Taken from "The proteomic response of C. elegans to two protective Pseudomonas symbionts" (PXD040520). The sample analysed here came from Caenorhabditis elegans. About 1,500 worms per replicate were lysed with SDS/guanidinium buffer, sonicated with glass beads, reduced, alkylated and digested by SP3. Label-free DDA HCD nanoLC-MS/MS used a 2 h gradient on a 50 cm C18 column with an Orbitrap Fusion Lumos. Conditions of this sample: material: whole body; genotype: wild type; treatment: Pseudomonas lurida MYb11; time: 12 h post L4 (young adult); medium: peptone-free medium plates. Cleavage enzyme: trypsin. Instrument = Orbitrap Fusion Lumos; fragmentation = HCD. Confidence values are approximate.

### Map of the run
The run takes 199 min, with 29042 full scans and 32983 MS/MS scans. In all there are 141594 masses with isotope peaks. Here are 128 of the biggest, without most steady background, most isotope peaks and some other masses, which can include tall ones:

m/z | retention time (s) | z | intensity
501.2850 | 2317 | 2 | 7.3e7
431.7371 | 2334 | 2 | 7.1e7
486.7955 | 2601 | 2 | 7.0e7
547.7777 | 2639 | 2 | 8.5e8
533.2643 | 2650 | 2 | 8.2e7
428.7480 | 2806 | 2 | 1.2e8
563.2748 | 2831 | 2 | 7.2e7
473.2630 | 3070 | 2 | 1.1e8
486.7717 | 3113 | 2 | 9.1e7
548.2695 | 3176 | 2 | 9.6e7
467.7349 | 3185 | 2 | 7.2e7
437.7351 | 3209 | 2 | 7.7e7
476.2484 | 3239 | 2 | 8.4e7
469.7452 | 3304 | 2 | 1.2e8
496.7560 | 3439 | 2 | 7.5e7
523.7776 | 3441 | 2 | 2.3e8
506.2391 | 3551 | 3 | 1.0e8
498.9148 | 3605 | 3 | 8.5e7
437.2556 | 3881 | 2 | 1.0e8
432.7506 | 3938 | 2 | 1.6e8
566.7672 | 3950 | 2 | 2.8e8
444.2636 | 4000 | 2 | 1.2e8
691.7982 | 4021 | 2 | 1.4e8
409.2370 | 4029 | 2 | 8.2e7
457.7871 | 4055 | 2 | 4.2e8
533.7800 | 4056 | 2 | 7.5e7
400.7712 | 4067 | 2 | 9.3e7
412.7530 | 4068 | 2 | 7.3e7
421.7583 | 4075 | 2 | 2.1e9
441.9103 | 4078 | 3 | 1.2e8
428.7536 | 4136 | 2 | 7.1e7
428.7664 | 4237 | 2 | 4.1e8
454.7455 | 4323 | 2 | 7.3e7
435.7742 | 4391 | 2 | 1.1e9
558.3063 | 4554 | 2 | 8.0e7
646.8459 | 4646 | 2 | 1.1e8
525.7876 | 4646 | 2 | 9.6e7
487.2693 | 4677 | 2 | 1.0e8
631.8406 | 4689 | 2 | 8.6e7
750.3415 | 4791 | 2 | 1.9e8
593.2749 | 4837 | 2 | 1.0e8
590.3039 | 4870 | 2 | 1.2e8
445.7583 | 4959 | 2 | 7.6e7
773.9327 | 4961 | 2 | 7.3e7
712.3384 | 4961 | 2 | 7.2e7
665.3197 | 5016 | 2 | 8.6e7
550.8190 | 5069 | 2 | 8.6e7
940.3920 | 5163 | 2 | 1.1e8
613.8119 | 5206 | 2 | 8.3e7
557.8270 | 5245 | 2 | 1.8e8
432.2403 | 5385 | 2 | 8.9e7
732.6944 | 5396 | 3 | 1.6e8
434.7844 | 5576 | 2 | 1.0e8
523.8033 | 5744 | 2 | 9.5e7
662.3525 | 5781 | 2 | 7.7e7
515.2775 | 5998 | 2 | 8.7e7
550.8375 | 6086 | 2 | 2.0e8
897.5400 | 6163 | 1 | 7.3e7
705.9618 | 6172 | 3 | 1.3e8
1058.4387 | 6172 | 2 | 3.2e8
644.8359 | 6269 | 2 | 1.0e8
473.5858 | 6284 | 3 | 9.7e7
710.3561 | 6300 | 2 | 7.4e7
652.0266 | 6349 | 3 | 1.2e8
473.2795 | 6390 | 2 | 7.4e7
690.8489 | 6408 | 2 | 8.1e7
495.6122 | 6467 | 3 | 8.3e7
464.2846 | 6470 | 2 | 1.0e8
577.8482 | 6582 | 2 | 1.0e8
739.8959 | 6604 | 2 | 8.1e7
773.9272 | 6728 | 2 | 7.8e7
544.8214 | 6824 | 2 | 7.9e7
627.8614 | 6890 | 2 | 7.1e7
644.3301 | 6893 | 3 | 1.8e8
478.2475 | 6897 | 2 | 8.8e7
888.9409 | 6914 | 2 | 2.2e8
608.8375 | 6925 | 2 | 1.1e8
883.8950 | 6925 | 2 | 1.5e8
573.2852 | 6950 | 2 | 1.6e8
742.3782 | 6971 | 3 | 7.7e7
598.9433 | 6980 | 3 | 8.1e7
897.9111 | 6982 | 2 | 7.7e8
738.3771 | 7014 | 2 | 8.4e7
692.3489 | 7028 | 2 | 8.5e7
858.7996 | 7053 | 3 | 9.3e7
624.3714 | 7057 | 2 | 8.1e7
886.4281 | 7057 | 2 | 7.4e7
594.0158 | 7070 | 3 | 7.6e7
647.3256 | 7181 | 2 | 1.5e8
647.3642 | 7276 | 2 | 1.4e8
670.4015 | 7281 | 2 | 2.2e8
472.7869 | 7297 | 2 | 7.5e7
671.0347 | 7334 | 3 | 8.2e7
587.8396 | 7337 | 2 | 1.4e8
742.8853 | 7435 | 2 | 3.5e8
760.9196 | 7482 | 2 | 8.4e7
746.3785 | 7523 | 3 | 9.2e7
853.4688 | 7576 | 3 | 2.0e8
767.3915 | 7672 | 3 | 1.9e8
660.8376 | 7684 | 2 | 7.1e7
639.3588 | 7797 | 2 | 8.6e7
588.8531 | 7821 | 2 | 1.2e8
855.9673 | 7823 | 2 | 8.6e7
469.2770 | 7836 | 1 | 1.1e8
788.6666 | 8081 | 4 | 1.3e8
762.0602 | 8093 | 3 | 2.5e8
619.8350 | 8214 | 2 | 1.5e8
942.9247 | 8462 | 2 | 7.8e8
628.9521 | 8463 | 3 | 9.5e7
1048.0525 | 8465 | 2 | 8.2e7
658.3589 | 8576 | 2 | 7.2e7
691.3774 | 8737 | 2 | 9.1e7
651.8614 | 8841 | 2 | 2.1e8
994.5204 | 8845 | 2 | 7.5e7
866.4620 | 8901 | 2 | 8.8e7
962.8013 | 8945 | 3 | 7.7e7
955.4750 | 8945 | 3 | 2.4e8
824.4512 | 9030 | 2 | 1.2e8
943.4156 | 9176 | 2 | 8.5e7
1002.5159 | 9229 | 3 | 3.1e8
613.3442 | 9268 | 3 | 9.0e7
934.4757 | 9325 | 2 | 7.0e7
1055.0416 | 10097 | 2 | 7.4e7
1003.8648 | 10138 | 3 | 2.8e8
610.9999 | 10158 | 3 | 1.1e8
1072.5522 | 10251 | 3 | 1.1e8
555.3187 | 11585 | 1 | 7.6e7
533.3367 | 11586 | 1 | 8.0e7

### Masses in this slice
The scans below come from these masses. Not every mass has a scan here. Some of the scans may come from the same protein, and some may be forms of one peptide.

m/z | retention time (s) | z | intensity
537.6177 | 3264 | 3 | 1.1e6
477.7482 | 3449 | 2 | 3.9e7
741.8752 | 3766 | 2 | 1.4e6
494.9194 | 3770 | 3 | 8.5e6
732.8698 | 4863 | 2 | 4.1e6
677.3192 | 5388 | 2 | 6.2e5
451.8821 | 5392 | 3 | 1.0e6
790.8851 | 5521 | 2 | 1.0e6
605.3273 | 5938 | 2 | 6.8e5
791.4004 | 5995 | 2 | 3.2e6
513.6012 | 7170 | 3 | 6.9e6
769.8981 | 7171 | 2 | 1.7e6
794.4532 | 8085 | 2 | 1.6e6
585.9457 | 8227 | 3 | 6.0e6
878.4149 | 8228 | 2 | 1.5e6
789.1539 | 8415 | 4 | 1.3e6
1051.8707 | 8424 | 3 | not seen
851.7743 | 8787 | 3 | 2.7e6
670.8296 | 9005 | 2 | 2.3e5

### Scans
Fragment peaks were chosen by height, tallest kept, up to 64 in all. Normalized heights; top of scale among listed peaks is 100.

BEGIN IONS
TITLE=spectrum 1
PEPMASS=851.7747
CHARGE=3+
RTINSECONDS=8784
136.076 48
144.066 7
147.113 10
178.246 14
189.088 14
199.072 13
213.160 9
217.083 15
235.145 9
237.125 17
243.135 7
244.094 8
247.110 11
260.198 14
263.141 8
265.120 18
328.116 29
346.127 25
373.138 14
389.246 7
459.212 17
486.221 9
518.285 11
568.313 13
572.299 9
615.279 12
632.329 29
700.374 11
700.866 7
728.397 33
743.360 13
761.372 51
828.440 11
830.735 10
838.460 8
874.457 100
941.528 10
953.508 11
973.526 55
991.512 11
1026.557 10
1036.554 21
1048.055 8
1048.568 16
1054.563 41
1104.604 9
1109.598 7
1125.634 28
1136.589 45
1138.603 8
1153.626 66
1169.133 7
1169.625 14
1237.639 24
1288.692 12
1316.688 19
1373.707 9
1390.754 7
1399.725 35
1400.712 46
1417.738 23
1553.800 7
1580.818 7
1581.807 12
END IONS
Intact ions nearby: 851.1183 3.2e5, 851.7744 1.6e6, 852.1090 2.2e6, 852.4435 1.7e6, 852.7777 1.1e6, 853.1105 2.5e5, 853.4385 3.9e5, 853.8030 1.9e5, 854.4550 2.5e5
Possible peptides:
  DTELIRPQTVYTYVLENEELK [99%]
Protein: Vitellogenin-2 (vit-2, P05690)
Labelled peaks: 147.11: y1; 260.20: y2; 389.25: y3; 518.29: y4; 632.33: y5; 761.37: y6; 874.46: y7; 973.53: y8; 1136.59: y9; 1237.64: y10; 1400.71: y11; 991.51: y16²⁺; 1048.06: y17²⁺; 1104.60: y18²⁺; 1169.13: y19²⁺; 217.08: b2; 346.13: b3; 459.21: b4; 572.30: b5; 728.40: b6; 953.51: b8; 1054.56: b9; 1153.63: b10; 1316.69: b11; 1417.74: b12; 1580.82: b13; 743.36: y6-H2O; 199.07: b2-H2O; 328.12: b3-H2O; 1036.55: b9-H2O; 568.31: b10-H2O²⁺; 1399.73: b12-H2O; 700.37: b12-H2O²⁺; 700.87: b12-NH3²⁺; 189.09: a2; 1026.56: a9; 1125.63: a10; 1288.69: a11; 213.16: int. VL; 235.15: int. VY-CO; 237.13: int. YT-CO; 243.14: int. EL; 244.09: int. EN; 247.11: int. YT-H2O; 263.14: int. VY; 265.12: int. YT; 373.14: int. ENE; 486.22: int. LENE; 136.08: immonium Y; 1169.63: y19²⁺ isotope

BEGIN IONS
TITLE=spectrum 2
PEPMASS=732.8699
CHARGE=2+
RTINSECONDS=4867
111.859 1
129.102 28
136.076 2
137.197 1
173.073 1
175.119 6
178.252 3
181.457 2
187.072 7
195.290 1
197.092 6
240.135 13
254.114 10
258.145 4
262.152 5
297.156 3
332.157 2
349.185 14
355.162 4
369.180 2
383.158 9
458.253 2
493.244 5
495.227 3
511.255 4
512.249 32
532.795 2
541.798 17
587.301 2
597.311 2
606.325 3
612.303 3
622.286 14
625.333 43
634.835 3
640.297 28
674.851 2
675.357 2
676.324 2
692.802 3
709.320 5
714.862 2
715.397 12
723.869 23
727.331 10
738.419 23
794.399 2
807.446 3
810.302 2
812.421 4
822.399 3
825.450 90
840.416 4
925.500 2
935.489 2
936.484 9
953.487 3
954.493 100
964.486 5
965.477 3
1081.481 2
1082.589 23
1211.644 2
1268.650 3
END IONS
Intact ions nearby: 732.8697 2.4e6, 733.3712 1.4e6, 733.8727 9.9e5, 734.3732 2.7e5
Possible peptides:
  VN(-17.03)GEKESIIYSSR [75%]
Protein: Vitellogenin-2 (vit-2, P05690) (or a close relative), if the peptide is right
Labelled peaks: 175.12: y1; 262.15: y2; 349.19: y3; 512.25: y4; 625.33: y5; 738.42: y6; 825.45: y7; 954.49: y8; 1082.59: y9; 541.80: y9²⁺; 1211.64: y10; 606.33: y10²⁺; 1268.65: y11; 634.84: y11²⁺; 197.09: b2; 254.11: b3; 383.16: b4; 511.26: b5; 640.30: b6; 727.33: b7; 840.42: b8; 332.16: y3-NH3; 495.23: y4-NH3; 807.45: y7-H2O; 532.80: y9-H2O²⁺; 597.31: y10-H2O²⁺; 493.24: b5-H2O; 622.29: b6-H2O; 709.32: b7-H2O; 355.16: b7-H2O²⁺; 822.40: b8-H2O; 935.49: b9-H2O; 612.30: a6; 812.42: a8; 723.87: p-H2O²⁺; 187.07: int. GE; 240.14: int. EK-H2O; 258.15: int. EK; 136.08: immonium Y

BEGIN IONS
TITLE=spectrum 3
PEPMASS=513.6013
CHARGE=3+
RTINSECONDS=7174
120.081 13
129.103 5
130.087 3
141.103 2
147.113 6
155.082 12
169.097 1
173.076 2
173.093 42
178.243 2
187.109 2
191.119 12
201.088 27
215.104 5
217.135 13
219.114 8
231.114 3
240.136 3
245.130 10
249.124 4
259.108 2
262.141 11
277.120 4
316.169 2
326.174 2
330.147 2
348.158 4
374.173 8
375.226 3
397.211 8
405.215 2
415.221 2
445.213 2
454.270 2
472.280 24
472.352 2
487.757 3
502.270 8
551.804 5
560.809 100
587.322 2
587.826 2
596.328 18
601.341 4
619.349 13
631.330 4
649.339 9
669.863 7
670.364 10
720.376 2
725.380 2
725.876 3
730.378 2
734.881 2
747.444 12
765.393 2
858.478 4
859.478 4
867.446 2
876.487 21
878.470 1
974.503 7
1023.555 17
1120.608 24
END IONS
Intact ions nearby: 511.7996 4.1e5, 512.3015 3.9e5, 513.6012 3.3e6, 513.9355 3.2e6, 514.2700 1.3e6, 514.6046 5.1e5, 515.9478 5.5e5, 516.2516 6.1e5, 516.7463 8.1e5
Possible peptides:
  AEFAPFEKFPLDK [99%]
Protein: Vitellogenin-2 (vit-2, P05690) (or a close relative)
Labelled peaks: 147.11: y1; 262.14: y2; 375.23: y3; 472.28: y4; 619.35: y5; 747.44: y6; 876.49: y7; 1023.56: y8; 1120.61: y9; 560.81: y9²⁺; 596.33: y10²⁺; 669.86: y11²⁺; 201.09: b2; 348.16: b3; 129.10: y1-H2O; 130.09: y1-NH3; 454.27: y4-H2O; 601.34: y5-H2O; 858.48: y7-H2O; 551.80: y9-H2O²⁺; 587.32: y10-H2O²⁺; 725.38: y12-H2O²⁺; 725.88: y12-NH3²⁺; 330.15: b3-H2O; 173.09: a2; 141.10: int. AP-CO; 169.10: int. AP; 191.12: int. FA-CO; 217.14: int. PF-CO; 219.11: int. FA; 245.13: int. PF; 249.12: int. EF-CO; 259.11: int. EF-H2O; 277.12: int. EF; 316.17: int. FAP; 326.17: int. PLD; 374.17: int. PFE; 405.22: int. FEK; 445.21: int. EFAP; 502.27: int. PFEK; 649.34: int. PFEKF; 120.08: immonium F; 587.83: y10-H2O²⁺ isotope; 670.36: y11²⁺ isotope

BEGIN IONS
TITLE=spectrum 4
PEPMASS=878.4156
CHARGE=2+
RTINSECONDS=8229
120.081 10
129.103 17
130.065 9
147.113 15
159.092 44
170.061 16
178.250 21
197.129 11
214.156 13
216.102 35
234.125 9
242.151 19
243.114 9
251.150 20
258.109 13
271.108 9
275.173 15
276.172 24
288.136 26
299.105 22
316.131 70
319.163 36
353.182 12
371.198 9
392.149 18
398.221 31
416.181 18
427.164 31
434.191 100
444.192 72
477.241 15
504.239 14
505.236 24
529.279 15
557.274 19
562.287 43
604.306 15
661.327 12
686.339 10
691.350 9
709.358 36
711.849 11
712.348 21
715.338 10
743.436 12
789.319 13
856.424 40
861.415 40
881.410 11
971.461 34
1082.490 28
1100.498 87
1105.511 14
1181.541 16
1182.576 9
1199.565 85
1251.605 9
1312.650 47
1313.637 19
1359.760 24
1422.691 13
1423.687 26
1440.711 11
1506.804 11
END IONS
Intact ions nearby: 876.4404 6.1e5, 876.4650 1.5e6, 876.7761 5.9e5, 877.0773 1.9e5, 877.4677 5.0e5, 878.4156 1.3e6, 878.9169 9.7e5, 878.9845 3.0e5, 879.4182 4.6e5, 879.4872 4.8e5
Possible peptides:
  WEQLVEDFFKN(+0.98)GDK [99%]
Protein: Vitellogenin-2 (vit-2, P05690) (or a close relative)
Labelled peaks: 147.11: y1; 319.16: y3; 434.19: y4; 562.29: y5; 709.36: y6; 856.42: y7; 971.46: y8; 1100.50: y9; 1199.57: y10; 1312.65: y11; 1440.71: y12; 316.13: b2; 444.19: b3; 557.27: b4; 129.10: y1-H2O; 416.18: y4-H2O; 691.35: y6-H2O; 1082.49: y9-H2O; 1422.69: y12-H2O; 1423.69: y12-NH3; 711.85: y12-H2O²⁺; 712.35: y12-NH3²⁺; 427.16: b3-NH3; 288.14: a2; 529.28: a4; 214.16: int. QL-CO; 242.15: int. QL; 258.11: int. EQ; 276.17: int. FK; 392.15: int. EDF; 120.08: immonium F; 159.09: immonium W

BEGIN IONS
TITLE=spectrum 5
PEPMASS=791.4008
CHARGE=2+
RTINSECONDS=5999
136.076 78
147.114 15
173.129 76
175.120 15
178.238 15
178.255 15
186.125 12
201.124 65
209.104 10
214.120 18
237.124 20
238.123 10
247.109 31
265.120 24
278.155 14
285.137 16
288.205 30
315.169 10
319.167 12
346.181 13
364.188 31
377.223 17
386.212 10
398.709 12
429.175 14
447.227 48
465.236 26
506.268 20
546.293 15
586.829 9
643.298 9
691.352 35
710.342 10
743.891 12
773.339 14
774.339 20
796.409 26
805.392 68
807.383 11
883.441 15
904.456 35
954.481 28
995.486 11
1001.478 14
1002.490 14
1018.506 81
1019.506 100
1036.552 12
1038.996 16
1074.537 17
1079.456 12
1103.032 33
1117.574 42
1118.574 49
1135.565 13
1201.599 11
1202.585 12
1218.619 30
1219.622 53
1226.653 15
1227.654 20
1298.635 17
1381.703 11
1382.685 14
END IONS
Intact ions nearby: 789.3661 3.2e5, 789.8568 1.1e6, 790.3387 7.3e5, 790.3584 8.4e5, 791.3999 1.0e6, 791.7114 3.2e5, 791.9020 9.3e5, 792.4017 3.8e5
Possible peptides:
  SLYTVNVNGQEVMK [99%]
Protein: Vitellogenin-2 (vit-2, P05690) (or a close relative)
Labelled peaks: 147.11: y1; 278.16: y2; 377.22: y3; 506.27: y4; 691.35: y6; 805.39: y7; 904.46: y8; 1018.51: y9; 1117.57: y10; 1218.62: y11; 201.12: b2; 364.19: b3; 465.24: b4; 1001.48: y9-NH3; 1201.60: y11-NH3; 346.18: b3-H2O; 447.23: b4-H2O; 546.29: b5-H2O; 173.13: a2; 186.13: int. VN-CO; 214.12: int. VN; 237.12: int. YT-CO; 247.11: int. YT-H2O; 265.12: int. YT; 315.17: int. TVN; 429.18: int. NGQE; 136.08: immonium Y; 1002.49: y9-NH3 isotope; 1019.51: y9 isotope; 1118.57: y10 isotope

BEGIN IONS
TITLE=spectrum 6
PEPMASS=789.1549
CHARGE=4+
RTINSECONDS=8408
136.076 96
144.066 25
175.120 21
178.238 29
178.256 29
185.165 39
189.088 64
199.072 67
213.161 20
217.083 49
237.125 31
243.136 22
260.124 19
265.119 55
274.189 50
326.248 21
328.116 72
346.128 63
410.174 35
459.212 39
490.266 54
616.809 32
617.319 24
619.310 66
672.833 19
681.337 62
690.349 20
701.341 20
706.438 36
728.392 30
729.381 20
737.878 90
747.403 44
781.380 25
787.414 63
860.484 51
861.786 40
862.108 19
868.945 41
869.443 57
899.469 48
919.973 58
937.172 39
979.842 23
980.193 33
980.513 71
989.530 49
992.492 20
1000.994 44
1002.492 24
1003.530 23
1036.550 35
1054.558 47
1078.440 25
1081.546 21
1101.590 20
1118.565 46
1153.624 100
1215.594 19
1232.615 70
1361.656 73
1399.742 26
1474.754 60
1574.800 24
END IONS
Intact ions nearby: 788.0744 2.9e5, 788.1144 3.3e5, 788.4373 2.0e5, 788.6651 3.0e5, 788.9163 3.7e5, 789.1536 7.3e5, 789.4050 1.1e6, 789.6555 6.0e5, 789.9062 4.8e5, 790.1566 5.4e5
Relative to scan 1, the neutral mass is about 600.29 Da heavier. The peaks in common include scan 1's b2, b3, b4, b6, b9 and b10. Moved by the same mass: that scan's y1 to 747.40 (y6 here), y2 to 860.48 (y7 here), y3 to 989.53 (y8 here), y4 to 1118.57 (y9 here), y5 to 1232.62 (y10 here).
Possible peptides:
  DTELIRPQTVYTYVLENEELKESEVR [99%]
Protein: Vitellogenin-2 (vit-2, P05690)
Labelled peaks: 175.12: y1; 274.19: y2; 490.27: y4; 619.31: y5; 747.40: y6; 860.48: y7; 989.53: y8; 1118.57: y9; 1232.62: y10; 616.81: y10²⁺; 1361.66: y11; 681.34: y11²⁺; 1474.75: y12; 737.88: y12²⁺; 787.41: y13²⁺; 868.95: y14²⁺; 1000.99: y16²⁺; 979.84: y24³⁺; 217.08: b2; 346.13: b3; 459.21: b4; 728.39: b6; 1054.56: b9; 1153.62: b10; 237.13: y4-NH3²⁺; 729.38: y6-H2O; 1215.59: y10-NH3; 992.49: y16-NH3²⁺; 199.07: b2-H2O; 328.12: b3-H2O; 1036.55: b9-H2O; 1399.74: b12-H2O; 189.09: a2; 185.17: int. VL-CO; 213.16: int. VL; 243.14: int. EL; 265.12: int. YT; 690.35: int. PQTVYT; 136.08: immonium Y; 869.44: y14²⁺ isotope

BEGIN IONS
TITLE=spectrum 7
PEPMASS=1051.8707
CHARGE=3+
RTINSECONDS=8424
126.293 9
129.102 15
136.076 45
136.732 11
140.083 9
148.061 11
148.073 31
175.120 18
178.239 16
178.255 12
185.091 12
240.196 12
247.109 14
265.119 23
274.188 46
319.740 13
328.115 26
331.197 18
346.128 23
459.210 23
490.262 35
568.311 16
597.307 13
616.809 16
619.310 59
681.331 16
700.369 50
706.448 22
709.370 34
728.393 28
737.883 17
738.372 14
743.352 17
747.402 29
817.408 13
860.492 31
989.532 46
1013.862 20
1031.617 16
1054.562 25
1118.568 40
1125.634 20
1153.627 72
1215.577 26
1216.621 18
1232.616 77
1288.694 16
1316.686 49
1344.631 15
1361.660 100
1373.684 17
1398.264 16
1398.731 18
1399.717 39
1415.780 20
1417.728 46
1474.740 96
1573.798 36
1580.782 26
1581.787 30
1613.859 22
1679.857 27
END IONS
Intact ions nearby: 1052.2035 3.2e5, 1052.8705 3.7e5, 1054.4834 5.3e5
Same neutral mass as scan 6, at another charge and at about the same time. Shared peaks include that scan's y8, y9, y10, y10²⁺, y11, y11²⁺, y12 and y12²⁺.
Possible peptides:
  DTELIRPQTVYTYVLENEELKESEVR [99%]
Protein: Vitellogenin-2 (vit-2, P05690)
Labelled peaks: 175.12: y1; 274.19: y2; 490.26: y4; 619.31: y5; 747.40: y6; 860.49: y7; 989.53: y8; 1118.57: y9; 1232.62: y10; 616.81: y10²⁺; 1361.66: y11; 681.33: y11²⁺; 1474.74: y12; 737.88: y12²⁺; 1573.80: y13; 346.13: b3; 459.21: b4; 728.39: b6; 1054.56: b9; 1153.63: b10; 1316.69: b11; 1417.73: b12; 709.37: b12²⁺; 1580.78: b13; 1679.86: b14; 1215.58: y10-NH3; 1344.63: y11-NH3; 328.12: b3-H2O; 568.31: b10-H2O²⁺; 1399.72: b12-H2O; 700.37: b12-H2O²⁺; 1125.63: a10; 1288.69: a11; 247.11: int. YT-H2O; 265.12: int. YT; 136.08: immonium Y; 1581.79: b13 isotope

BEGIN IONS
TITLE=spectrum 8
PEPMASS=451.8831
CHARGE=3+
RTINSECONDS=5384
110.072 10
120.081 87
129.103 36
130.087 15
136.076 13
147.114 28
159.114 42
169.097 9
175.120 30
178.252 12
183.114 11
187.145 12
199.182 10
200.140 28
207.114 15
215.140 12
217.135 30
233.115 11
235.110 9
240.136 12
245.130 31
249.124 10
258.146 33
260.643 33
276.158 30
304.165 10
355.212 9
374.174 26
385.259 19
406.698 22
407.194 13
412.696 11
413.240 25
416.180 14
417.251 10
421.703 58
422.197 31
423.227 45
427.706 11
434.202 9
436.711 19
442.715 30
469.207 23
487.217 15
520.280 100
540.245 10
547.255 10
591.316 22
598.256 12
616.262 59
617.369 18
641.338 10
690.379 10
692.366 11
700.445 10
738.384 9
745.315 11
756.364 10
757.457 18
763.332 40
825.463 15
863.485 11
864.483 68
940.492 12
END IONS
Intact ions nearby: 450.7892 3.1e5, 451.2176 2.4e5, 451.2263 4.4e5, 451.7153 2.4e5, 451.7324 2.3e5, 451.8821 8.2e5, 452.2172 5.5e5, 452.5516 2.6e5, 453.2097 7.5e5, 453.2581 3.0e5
Possible peptides:
  N(+0.98)GDKAEFAPFEK [98%]
Protein: Vitellogenin-2 (vit-2, P05690) (or a close relative)
Labelled peaks: 147.11: y1; 276.16: y2; 423.23: y3; 520.28: y4; 260.64: y4²⁺; 591.32: y5; 738.38: y6; 416.18: b4; 487.22: b5; 616.26: b6; 763.33: b7; 129.10: y1-H2O; 130.09: y1-NH3; 258.15: y2-H2O; 469.21: b5-H2O; 235.11: b5-H2O²⁺; 598.26: b6-H2O; 745.32: b7-H2O; 169.10: int. AP; 200.14: int. KA; 217.14: int. PF-CO; 245.13: int. PF; 374.17: int. PFE; 120.08: immonium F

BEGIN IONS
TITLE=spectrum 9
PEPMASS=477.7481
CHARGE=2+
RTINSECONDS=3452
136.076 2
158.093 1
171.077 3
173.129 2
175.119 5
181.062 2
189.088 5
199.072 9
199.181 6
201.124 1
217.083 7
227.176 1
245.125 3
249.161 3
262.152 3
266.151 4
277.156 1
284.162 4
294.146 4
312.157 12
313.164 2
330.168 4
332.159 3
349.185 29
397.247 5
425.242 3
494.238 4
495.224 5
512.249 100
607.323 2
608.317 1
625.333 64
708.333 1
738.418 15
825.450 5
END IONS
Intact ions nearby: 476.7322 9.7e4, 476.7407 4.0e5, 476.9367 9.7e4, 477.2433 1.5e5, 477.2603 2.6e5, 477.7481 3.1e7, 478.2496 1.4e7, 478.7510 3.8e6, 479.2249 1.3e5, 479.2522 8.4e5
Possible peptides:
  ESIIYSSR [99%]
Protein: Vitellogenin-2 (vit-2, P05690) (or a close relative)
Labelled peaks: 175.12: y1; 262.15: y2; 349.19: y3; 512.25: y4; 625.33: y5; 738.42: y6; 825.45: y7; 217.08: b2; 330.17: b3; 158.09: y1-NH3; 245.13: y2-NH3; 332.16: y3-NH3; 494.24: y4-H2O; 495.22: y4-NH3; 607.32: y5-H2O; 199.07: b2-H2O; 312.16: b3-H2O; 425.24: b4-H2O; 189.09: a2; 173.13: int. SI-CO; 199.18: int. II-CO; 201.12: int. SI; 227.18: int. II; 249.16: int. IY-CO; 277.16: int. IY; 136.08: immonium Y

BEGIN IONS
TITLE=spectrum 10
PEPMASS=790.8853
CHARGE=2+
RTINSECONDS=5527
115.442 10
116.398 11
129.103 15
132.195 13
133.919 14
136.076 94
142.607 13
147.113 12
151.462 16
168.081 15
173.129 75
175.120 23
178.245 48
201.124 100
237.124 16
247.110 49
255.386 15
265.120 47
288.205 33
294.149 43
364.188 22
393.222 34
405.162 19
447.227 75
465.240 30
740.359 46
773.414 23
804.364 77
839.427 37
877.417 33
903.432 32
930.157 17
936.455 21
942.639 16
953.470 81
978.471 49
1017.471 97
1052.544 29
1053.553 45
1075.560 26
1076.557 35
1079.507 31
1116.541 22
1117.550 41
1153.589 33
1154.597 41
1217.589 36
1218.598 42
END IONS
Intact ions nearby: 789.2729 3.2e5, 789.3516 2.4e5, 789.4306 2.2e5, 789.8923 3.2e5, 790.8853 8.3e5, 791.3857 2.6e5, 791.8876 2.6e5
Against scan 5, the neutral mass is about 1.03 Da lighter. Recurring here: that scan's b2, b3, b4 and y1. Moved by the same mass: scan 5's y7 to 804.36, y8 to 903.43, y9 to 1017.47, y10 to 1116.54, y11 to 1217.59.
Possible peptides:
  SLYTVNVN(-17.03)GQEVM(+15.99)K [50%]
  SLYTVNVNGQ(-17.03)EVM(+15.99)K [20%]
The site of the modification is ambiguous.
Protein: Vitellogenin-2 (vit-2, P05690) (or a close relative), if the peptide is right
Labelled peaks (first sequence): 147.11: y1; 294.15: y2; 393.22: y3; 804.36: y7; 903.43: y8; 1017.47: y9; 1116.54: y10; 1217.59: y11; 201.12: b2; 364.19: b3; 465.24: b4; 129.10: y1-H2O; 740.36: y7-CH4SO; 839.43: y8-CH4SO; 953.47: y9-CH4SO; 1052.54: y10-CH4SO; 1153.59: y11-CH4SO; 447.23: b4-H2O; 173.13: a2; 237.12: int. YT-CO; 247.11: int. YT-H2O; 265.12: int. YT; 136.08: immonium Y; 1154.60: y11-CH4SO isotope; 1218.60: y11 isotope

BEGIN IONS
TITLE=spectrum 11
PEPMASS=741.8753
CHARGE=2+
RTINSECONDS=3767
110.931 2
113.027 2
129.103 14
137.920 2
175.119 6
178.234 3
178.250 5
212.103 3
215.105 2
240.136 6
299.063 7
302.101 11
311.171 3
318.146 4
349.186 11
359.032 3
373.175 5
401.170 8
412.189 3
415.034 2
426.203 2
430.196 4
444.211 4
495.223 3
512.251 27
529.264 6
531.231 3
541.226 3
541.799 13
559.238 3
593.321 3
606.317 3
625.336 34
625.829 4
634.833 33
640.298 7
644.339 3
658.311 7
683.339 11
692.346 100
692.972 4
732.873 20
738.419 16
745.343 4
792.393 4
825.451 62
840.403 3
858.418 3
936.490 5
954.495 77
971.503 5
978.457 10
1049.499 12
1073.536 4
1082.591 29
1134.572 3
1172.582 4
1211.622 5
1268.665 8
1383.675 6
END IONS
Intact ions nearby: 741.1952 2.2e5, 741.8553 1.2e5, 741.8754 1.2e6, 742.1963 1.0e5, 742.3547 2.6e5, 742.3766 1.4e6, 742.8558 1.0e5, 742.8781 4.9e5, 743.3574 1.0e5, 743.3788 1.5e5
Compared with scan 9, the neutral mass is about 528.25 Da heavier. Shared peaks include scan 9's y1, y3, y4, y5, y6 and y7. Moved by the same mass: scan 9's b2 to 745.34 (b7 here), b3 to 858.42 (b8 here).
Possible peptides:
  VN(+0.98)GEKESIIYSSR [99%]
Protein: Vitellogenin-2 (vit-2, P05690) (or a close relative)
Labelled peaks: 175.12: y1; 349.19: y3; 512.25: y4; 625.34: y5; 738.42: y6; 825.45: y7; 954.50: y8; 1082.59: y9; 541.80: y9²⁺; 1211.62: y10; 606.32: y10²⁺; 1268.67: y11; 634.83: y11²⁺; 1383.68: y12; 692.35: y12²⁺; 215.11: b2; 401.17: b4; 529.26: b5; 658.31: b6; 745.34: b7; 373.18: b7²⁺; 858.42: b8; 971.50: b9; 1134.57: b10; 495.22: y4-NH3; 936.49: y8-H2O; 625.83: y11-H2O²⁺; 683.34: y12-H2O²⁺; 640.30: b6-H2O; 840.40: b8-H2O; 732.87: p-H2O²⁺; 302.10: int. N(+0.98)GE; 430.20: int. N(+0.98)GEK; 444.21: int. GEKE

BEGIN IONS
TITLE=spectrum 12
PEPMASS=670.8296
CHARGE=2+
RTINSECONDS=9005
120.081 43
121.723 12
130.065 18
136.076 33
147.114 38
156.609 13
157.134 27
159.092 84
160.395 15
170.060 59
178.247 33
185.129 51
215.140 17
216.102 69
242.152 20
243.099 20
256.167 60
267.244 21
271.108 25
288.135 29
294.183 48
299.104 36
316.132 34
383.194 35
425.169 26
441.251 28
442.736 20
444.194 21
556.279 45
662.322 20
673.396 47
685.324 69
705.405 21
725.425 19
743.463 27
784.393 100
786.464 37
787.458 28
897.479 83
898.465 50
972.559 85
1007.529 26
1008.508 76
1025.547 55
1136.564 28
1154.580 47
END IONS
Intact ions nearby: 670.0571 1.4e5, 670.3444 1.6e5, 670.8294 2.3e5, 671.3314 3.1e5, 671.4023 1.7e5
Compared with scan 4, this peptide measures about 415.17 Da lighter. Shared peaks include scan 4's b2, b3 and y1. Moved by the same mass: that scan's y6 to 294.18 (y2 here), y7 to 441.25 (y3 here), y8 to 556.28 (y4 here), y9 to 685.32 (y5 here), y10 to 784.39 (y6 here).
Possible peptides:
  WEQLVEDFFK [99%]
Protein: Vitellogenin-2 (vit-2, P05690) (or a close relative)
Labelled peaks: 147.11: y1; 294.18: y2; 441.25: y3; 556.28: y4; 685.32: y5; 784.39: y6; 897.48: y7; 1025.55: y8; 1154.58: y9; 316.13: b2; 444.19: b3; 1007.53: y8-H2O; 1008.51: y8-NH3; 1136.56: y9-H2O; 288.14: a2; 662.32: p-NH3²⁺; 242.15: int. QL; 120.08: immonium F; 159.09: immonium W

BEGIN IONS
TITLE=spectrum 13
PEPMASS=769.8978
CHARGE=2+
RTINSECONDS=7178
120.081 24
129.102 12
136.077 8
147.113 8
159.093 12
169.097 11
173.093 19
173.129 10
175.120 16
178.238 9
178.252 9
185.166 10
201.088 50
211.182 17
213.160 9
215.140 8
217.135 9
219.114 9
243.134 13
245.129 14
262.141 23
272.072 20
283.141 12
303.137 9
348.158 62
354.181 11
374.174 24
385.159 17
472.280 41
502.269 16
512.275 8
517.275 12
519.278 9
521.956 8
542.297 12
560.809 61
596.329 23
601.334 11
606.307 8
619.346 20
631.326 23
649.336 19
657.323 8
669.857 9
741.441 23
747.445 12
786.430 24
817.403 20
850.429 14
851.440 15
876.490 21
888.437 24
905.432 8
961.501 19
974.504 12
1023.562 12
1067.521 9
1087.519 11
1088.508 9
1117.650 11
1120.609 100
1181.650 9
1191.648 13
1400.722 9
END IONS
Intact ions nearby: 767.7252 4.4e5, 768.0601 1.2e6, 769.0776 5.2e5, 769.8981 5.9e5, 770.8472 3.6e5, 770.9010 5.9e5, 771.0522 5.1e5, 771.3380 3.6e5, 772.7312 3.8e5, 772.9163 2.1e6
The same neutral mass as scan 3, at another charge and at about the same time. Shared peaks include that scan's y5, y6, y7, y8, y9, y9²⁺, y10²⁺ and y11²⁺.
Possible peptides:
  AEFAPFEKFPLDK [99%]
Protein: Vitellogenin-2 (vit-2, P05690) (or a close relative)
Labelled peaks: 147.11: y1; 262.14: y2; 472.28: y4; 619.35: y5; 747.45: y6; 876.49: y7; 1023.56: y8; 1120.61: y9; 560.81: y9²⁺; 1191.65: y10; 596.33: y10²⁺; 669.86: y11²⁺; 201.09: b2; 348.16: b3; 1067.52: b9; 129.10: y1-H2O; 601.33: y5-H2O; 173.09: a2; 169.10: int. AP; 217.14: int. PF-CO; 219.11: int. FA; 245.13: int. PF; 374.17: int. PFE; 502.27: int. PFEK; 649.34: int. PFEKF; 120.08: immonium F

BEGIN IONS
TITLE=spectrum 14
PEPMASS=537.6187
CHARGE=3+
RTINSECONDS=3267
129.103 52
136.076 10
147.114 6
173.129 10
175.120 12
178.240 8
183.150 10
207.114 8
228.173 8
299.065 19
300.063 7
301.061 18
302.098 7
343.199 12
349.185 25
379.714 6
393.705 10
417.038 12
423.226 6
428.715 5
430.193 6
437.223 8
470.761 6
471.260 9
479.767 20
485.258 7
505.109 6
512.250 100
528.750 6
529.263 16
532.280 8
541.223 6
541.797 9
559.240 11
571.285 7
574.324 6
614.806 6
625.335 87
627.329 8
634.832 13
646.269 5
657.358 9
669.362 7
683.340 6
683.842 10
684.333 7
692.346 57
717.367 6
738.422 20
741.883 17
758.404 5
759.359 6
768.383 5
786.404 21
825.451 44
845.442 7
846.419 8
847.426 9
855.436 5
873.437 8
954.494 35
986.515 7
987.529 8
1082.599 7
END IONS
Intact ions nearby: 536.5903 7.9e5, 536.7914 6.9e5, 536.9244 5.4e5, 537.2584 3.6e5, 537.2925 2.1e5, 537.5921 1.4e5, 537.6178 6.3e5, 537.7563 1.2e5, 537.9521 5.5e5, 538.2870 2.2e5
Against scan 11, this peptide measures about 128.10 Da heavier. The peaks in common include that scan's y5, y6, y7, y8, y9, y9²⁺, y11²⁺ and y12²⁺. Shifted by that mass: scan 11's b2 to 343.20 (b3 here), b4 to 529.26 (b5 here), b5 to 657.36 (b6 here), b6 to 786.40 (b7 here), b7 to 873.44 (b8 here).
Possible peptides:
  KVN(+0.98)GEKESIIYSSR [99%]
Protein: Vitellogenin-2 (vit-2, P05690) (or a close relative)
Labelled peaks: 175.12: y1; 349.19: y3; 512.25: y4; 625.34: y5; 738.42: y6; 825.45: y7; 954.49: y8; 1082.60: y9; 541.80: y9²⁺; 634.83: y11²⁺; 692.35: y12²⁺; 741.88: y13²⁺; 228.17: b2; 343.20: b3; 529.26: b5; 657.36: b6; 786.40: b7; 393.71: b7²⁺; 873.44: b8; 437.22: b8²⁺; 986.52: b9; 683.34: y12-H2O²⁺; 855.44: b8-H2O; 758.40: a7; 845.44: a8; 302.10: int. N(+0.98)GE; 430.19: int. N(+0.98)GEK; 136.08: immonium Y; 683.84: y12-H2O²⁺ isotope

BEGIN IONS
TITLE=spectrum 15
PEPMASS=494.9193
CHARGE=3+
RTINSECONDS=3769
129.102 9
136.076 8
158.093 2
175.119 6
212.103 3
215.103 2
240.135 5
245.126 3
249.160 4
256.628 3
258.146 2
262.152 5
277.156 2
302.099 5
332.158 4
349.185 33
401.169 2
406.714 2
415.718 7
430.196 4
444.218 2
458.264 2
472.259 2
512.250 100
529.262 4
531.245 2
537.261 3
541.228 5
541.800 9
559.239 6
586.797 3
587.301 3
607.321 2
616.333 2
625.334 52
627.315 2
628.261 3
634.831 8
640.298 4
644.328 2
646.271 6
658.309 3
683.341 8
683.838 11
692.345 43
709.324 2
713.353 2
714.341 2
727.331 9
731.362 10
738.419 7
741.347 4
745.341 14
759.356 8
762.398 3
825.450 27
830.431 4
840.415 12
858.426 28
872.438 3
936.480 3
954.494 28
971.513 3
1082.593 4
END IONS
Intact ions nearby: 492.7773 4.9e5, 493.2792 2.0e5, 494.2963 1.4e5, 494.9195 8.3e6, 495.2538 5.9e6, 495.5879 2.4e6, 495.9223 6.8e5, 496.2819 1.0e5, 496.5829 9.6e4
The same neutral mass as scan 11, at another charge and at about the same time. Shared peaks include that scan's y5, y6, y7, y8, y9, y9²⁺, y11²⁺ and y12²⁺.
Possible peptides:
  VN(+0.98)GEKESIIYSSR [99%]
Protein: Vitellogenin-2 (vit-2, P05690) (or a close relative)
Labelled peaks: 175.12: y1; 262.15: y2; 349.19: y3; 512.25: y4; 256.63: y4²⁺; 625.33: y5; 738.42: y6; 825.45: y7; 954.49: y8; 1082.59: y9; 541.80: y9²⁺; 634.83: y11²⁺; 692.35: y12²⁺; 215.10: b2; 401.17: b4; 529.26: b5; 658.31: b6; 745.34: b7; 858.43: b8; 971.51: b9; 158.09: y1-NH3; 245.13: y2-NH3; 332.16: y3-NH3; 607.32: y5-H2O; 936.48: y8-H2O; 683.34: y12-H2O²⁺; 683.84: y12-NH3²⁺; 640.30: b6-H2O; 727.33: b7-H2O; 840.42: b8-H2O; 830.43: a8; 240.14: int. EK-H2O; 249.16: int. IY-CO; 258.15: int. EK; 277.16: int. IY; 302.10: int. N(+0.98)GE; 430.20: int. N(+0.98)GEK; 458.26: int. KESI; 136.08: immonium Y

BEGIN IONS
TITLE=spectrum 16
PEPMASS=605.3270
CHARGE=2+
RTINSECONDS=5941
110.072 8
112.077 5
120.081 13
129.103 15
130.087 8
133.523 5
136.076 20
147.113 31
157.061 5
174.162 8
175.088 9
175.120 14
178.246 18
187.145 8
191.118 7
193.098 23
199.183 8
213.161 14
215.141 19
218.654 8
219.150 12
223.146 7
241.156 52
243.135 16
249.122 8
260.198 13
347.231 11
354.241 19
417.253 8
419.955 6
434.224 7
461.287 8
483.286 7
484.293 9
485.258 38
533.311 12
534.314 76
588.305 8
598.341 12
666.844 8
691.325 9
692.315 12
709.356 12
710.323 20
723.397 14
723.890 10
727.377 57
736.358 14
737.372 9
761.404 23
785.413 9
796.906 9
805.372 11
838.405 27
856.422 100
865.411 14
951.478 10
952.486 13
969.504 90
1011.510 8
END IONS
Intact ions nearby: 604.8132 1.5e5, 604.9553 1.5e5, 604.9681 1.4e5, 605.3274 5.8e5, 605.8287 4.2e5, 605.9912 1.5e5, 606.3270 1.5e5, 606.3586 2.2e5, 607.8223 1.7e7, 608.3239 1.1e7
Possible peptides:
  (+27.99)-LVLEENHSIK [85%]
Protein: Vitellogenin-2 (vit-2, P05690) (or a close relative)
Labelled peaks: 147.11: y1; 260.20: y2; 347.23: y3; 484.29: y4; 598.34: y5; 727.38: y6; 856.42: y7; 969.50: y8; 485.26: y8²⁺; 241.16: b2; 354.24: b3; 483.29: b4; 129.10: y1-H2O; 130.09: y1-NH3; 838.41: y7-H2O; 952.49: y8-NH3; 223.15: b2-H2O; 213.16: a2; 215.14: int. LE-CO; 243.14: int. LE; 110.07: immonium H

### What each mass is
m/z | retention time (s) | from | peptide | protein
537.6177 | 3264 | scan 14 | KVN(+0.98)GEKESIIYSSR | vit-2 (or a close relative)
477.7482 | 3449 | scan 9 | ESIIYSSR | vit-2 (or a close relative)
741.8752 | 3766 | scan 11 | VN(+0.98)GEKESIIYSSR | vit-2 (or a close relative)
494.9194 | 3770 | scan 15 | VN(+0.98)GEKESIIYSSR | vit-2 (or a close relative)
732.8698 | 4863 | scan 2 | VN(-17.03)GEKESIIYSSR (uncertain) | vit-2 (or a close relative), if the peptide is right
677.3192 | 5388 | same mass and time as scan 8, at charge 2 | N(+0.98)GDKAEFAPFEK | vit-2 (or a close relative)
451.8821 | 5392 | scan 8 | N(+0.98)GDKAEFAPFEK | vit-2 (or a close relative)
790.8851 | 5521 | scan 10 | SLYTVNVN(-17.03)GQEVM(+15.99)K (uncertain) | vit-2 (or a close relative), if the peptide is right
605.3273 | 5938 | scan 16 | (+27.99)-LVLEENHSIK | vit-2 (or a close relative)
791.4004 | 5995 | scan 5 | SLYTVNVNGQEVMK | vit-2 (or a close relative)
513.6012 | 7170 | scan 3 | AEFAPFEKFPLDK | vit-2 (or a close relative)
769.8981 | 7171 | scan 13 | AEFAPFEKFPLDK | vit-2 (or a close relative)
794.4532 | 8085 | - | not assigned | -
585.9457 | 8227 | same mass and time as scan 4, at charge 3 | WEQLVEDFFKN(+0.98)GDK | vit-2 (or a close relative)
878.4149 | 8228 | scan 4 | WEQLVEDFFKN(+0.98)GDK | vit-2 (or a close relative)
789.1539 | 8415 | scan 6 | DTELIRPQTVYTYVLENEELKESEVR | vit-2
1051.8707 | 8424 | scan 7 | DTELIRPQTVYTYVLENEELKESEVR | vit-2
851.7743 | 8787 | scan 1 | DTELIRPQTVYTYVLENEELK | vit-2
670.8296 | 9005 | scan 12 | WEQLVEDFFK | vit-2 (or a close relative)

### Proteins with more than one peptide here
- Scans 1, 3, 4, 5, 6, 7, 8, 9, 11, 12, 13, 14, 15 and 16: 11 peptides of Vitellogenin-2 (vit-2, P05690). These scans cover residues 231-270, 277-286 and 291-331 of its 1613 residues. 9 of the peptides could also come from a close relative. Scans 2 and 10 may belong here too.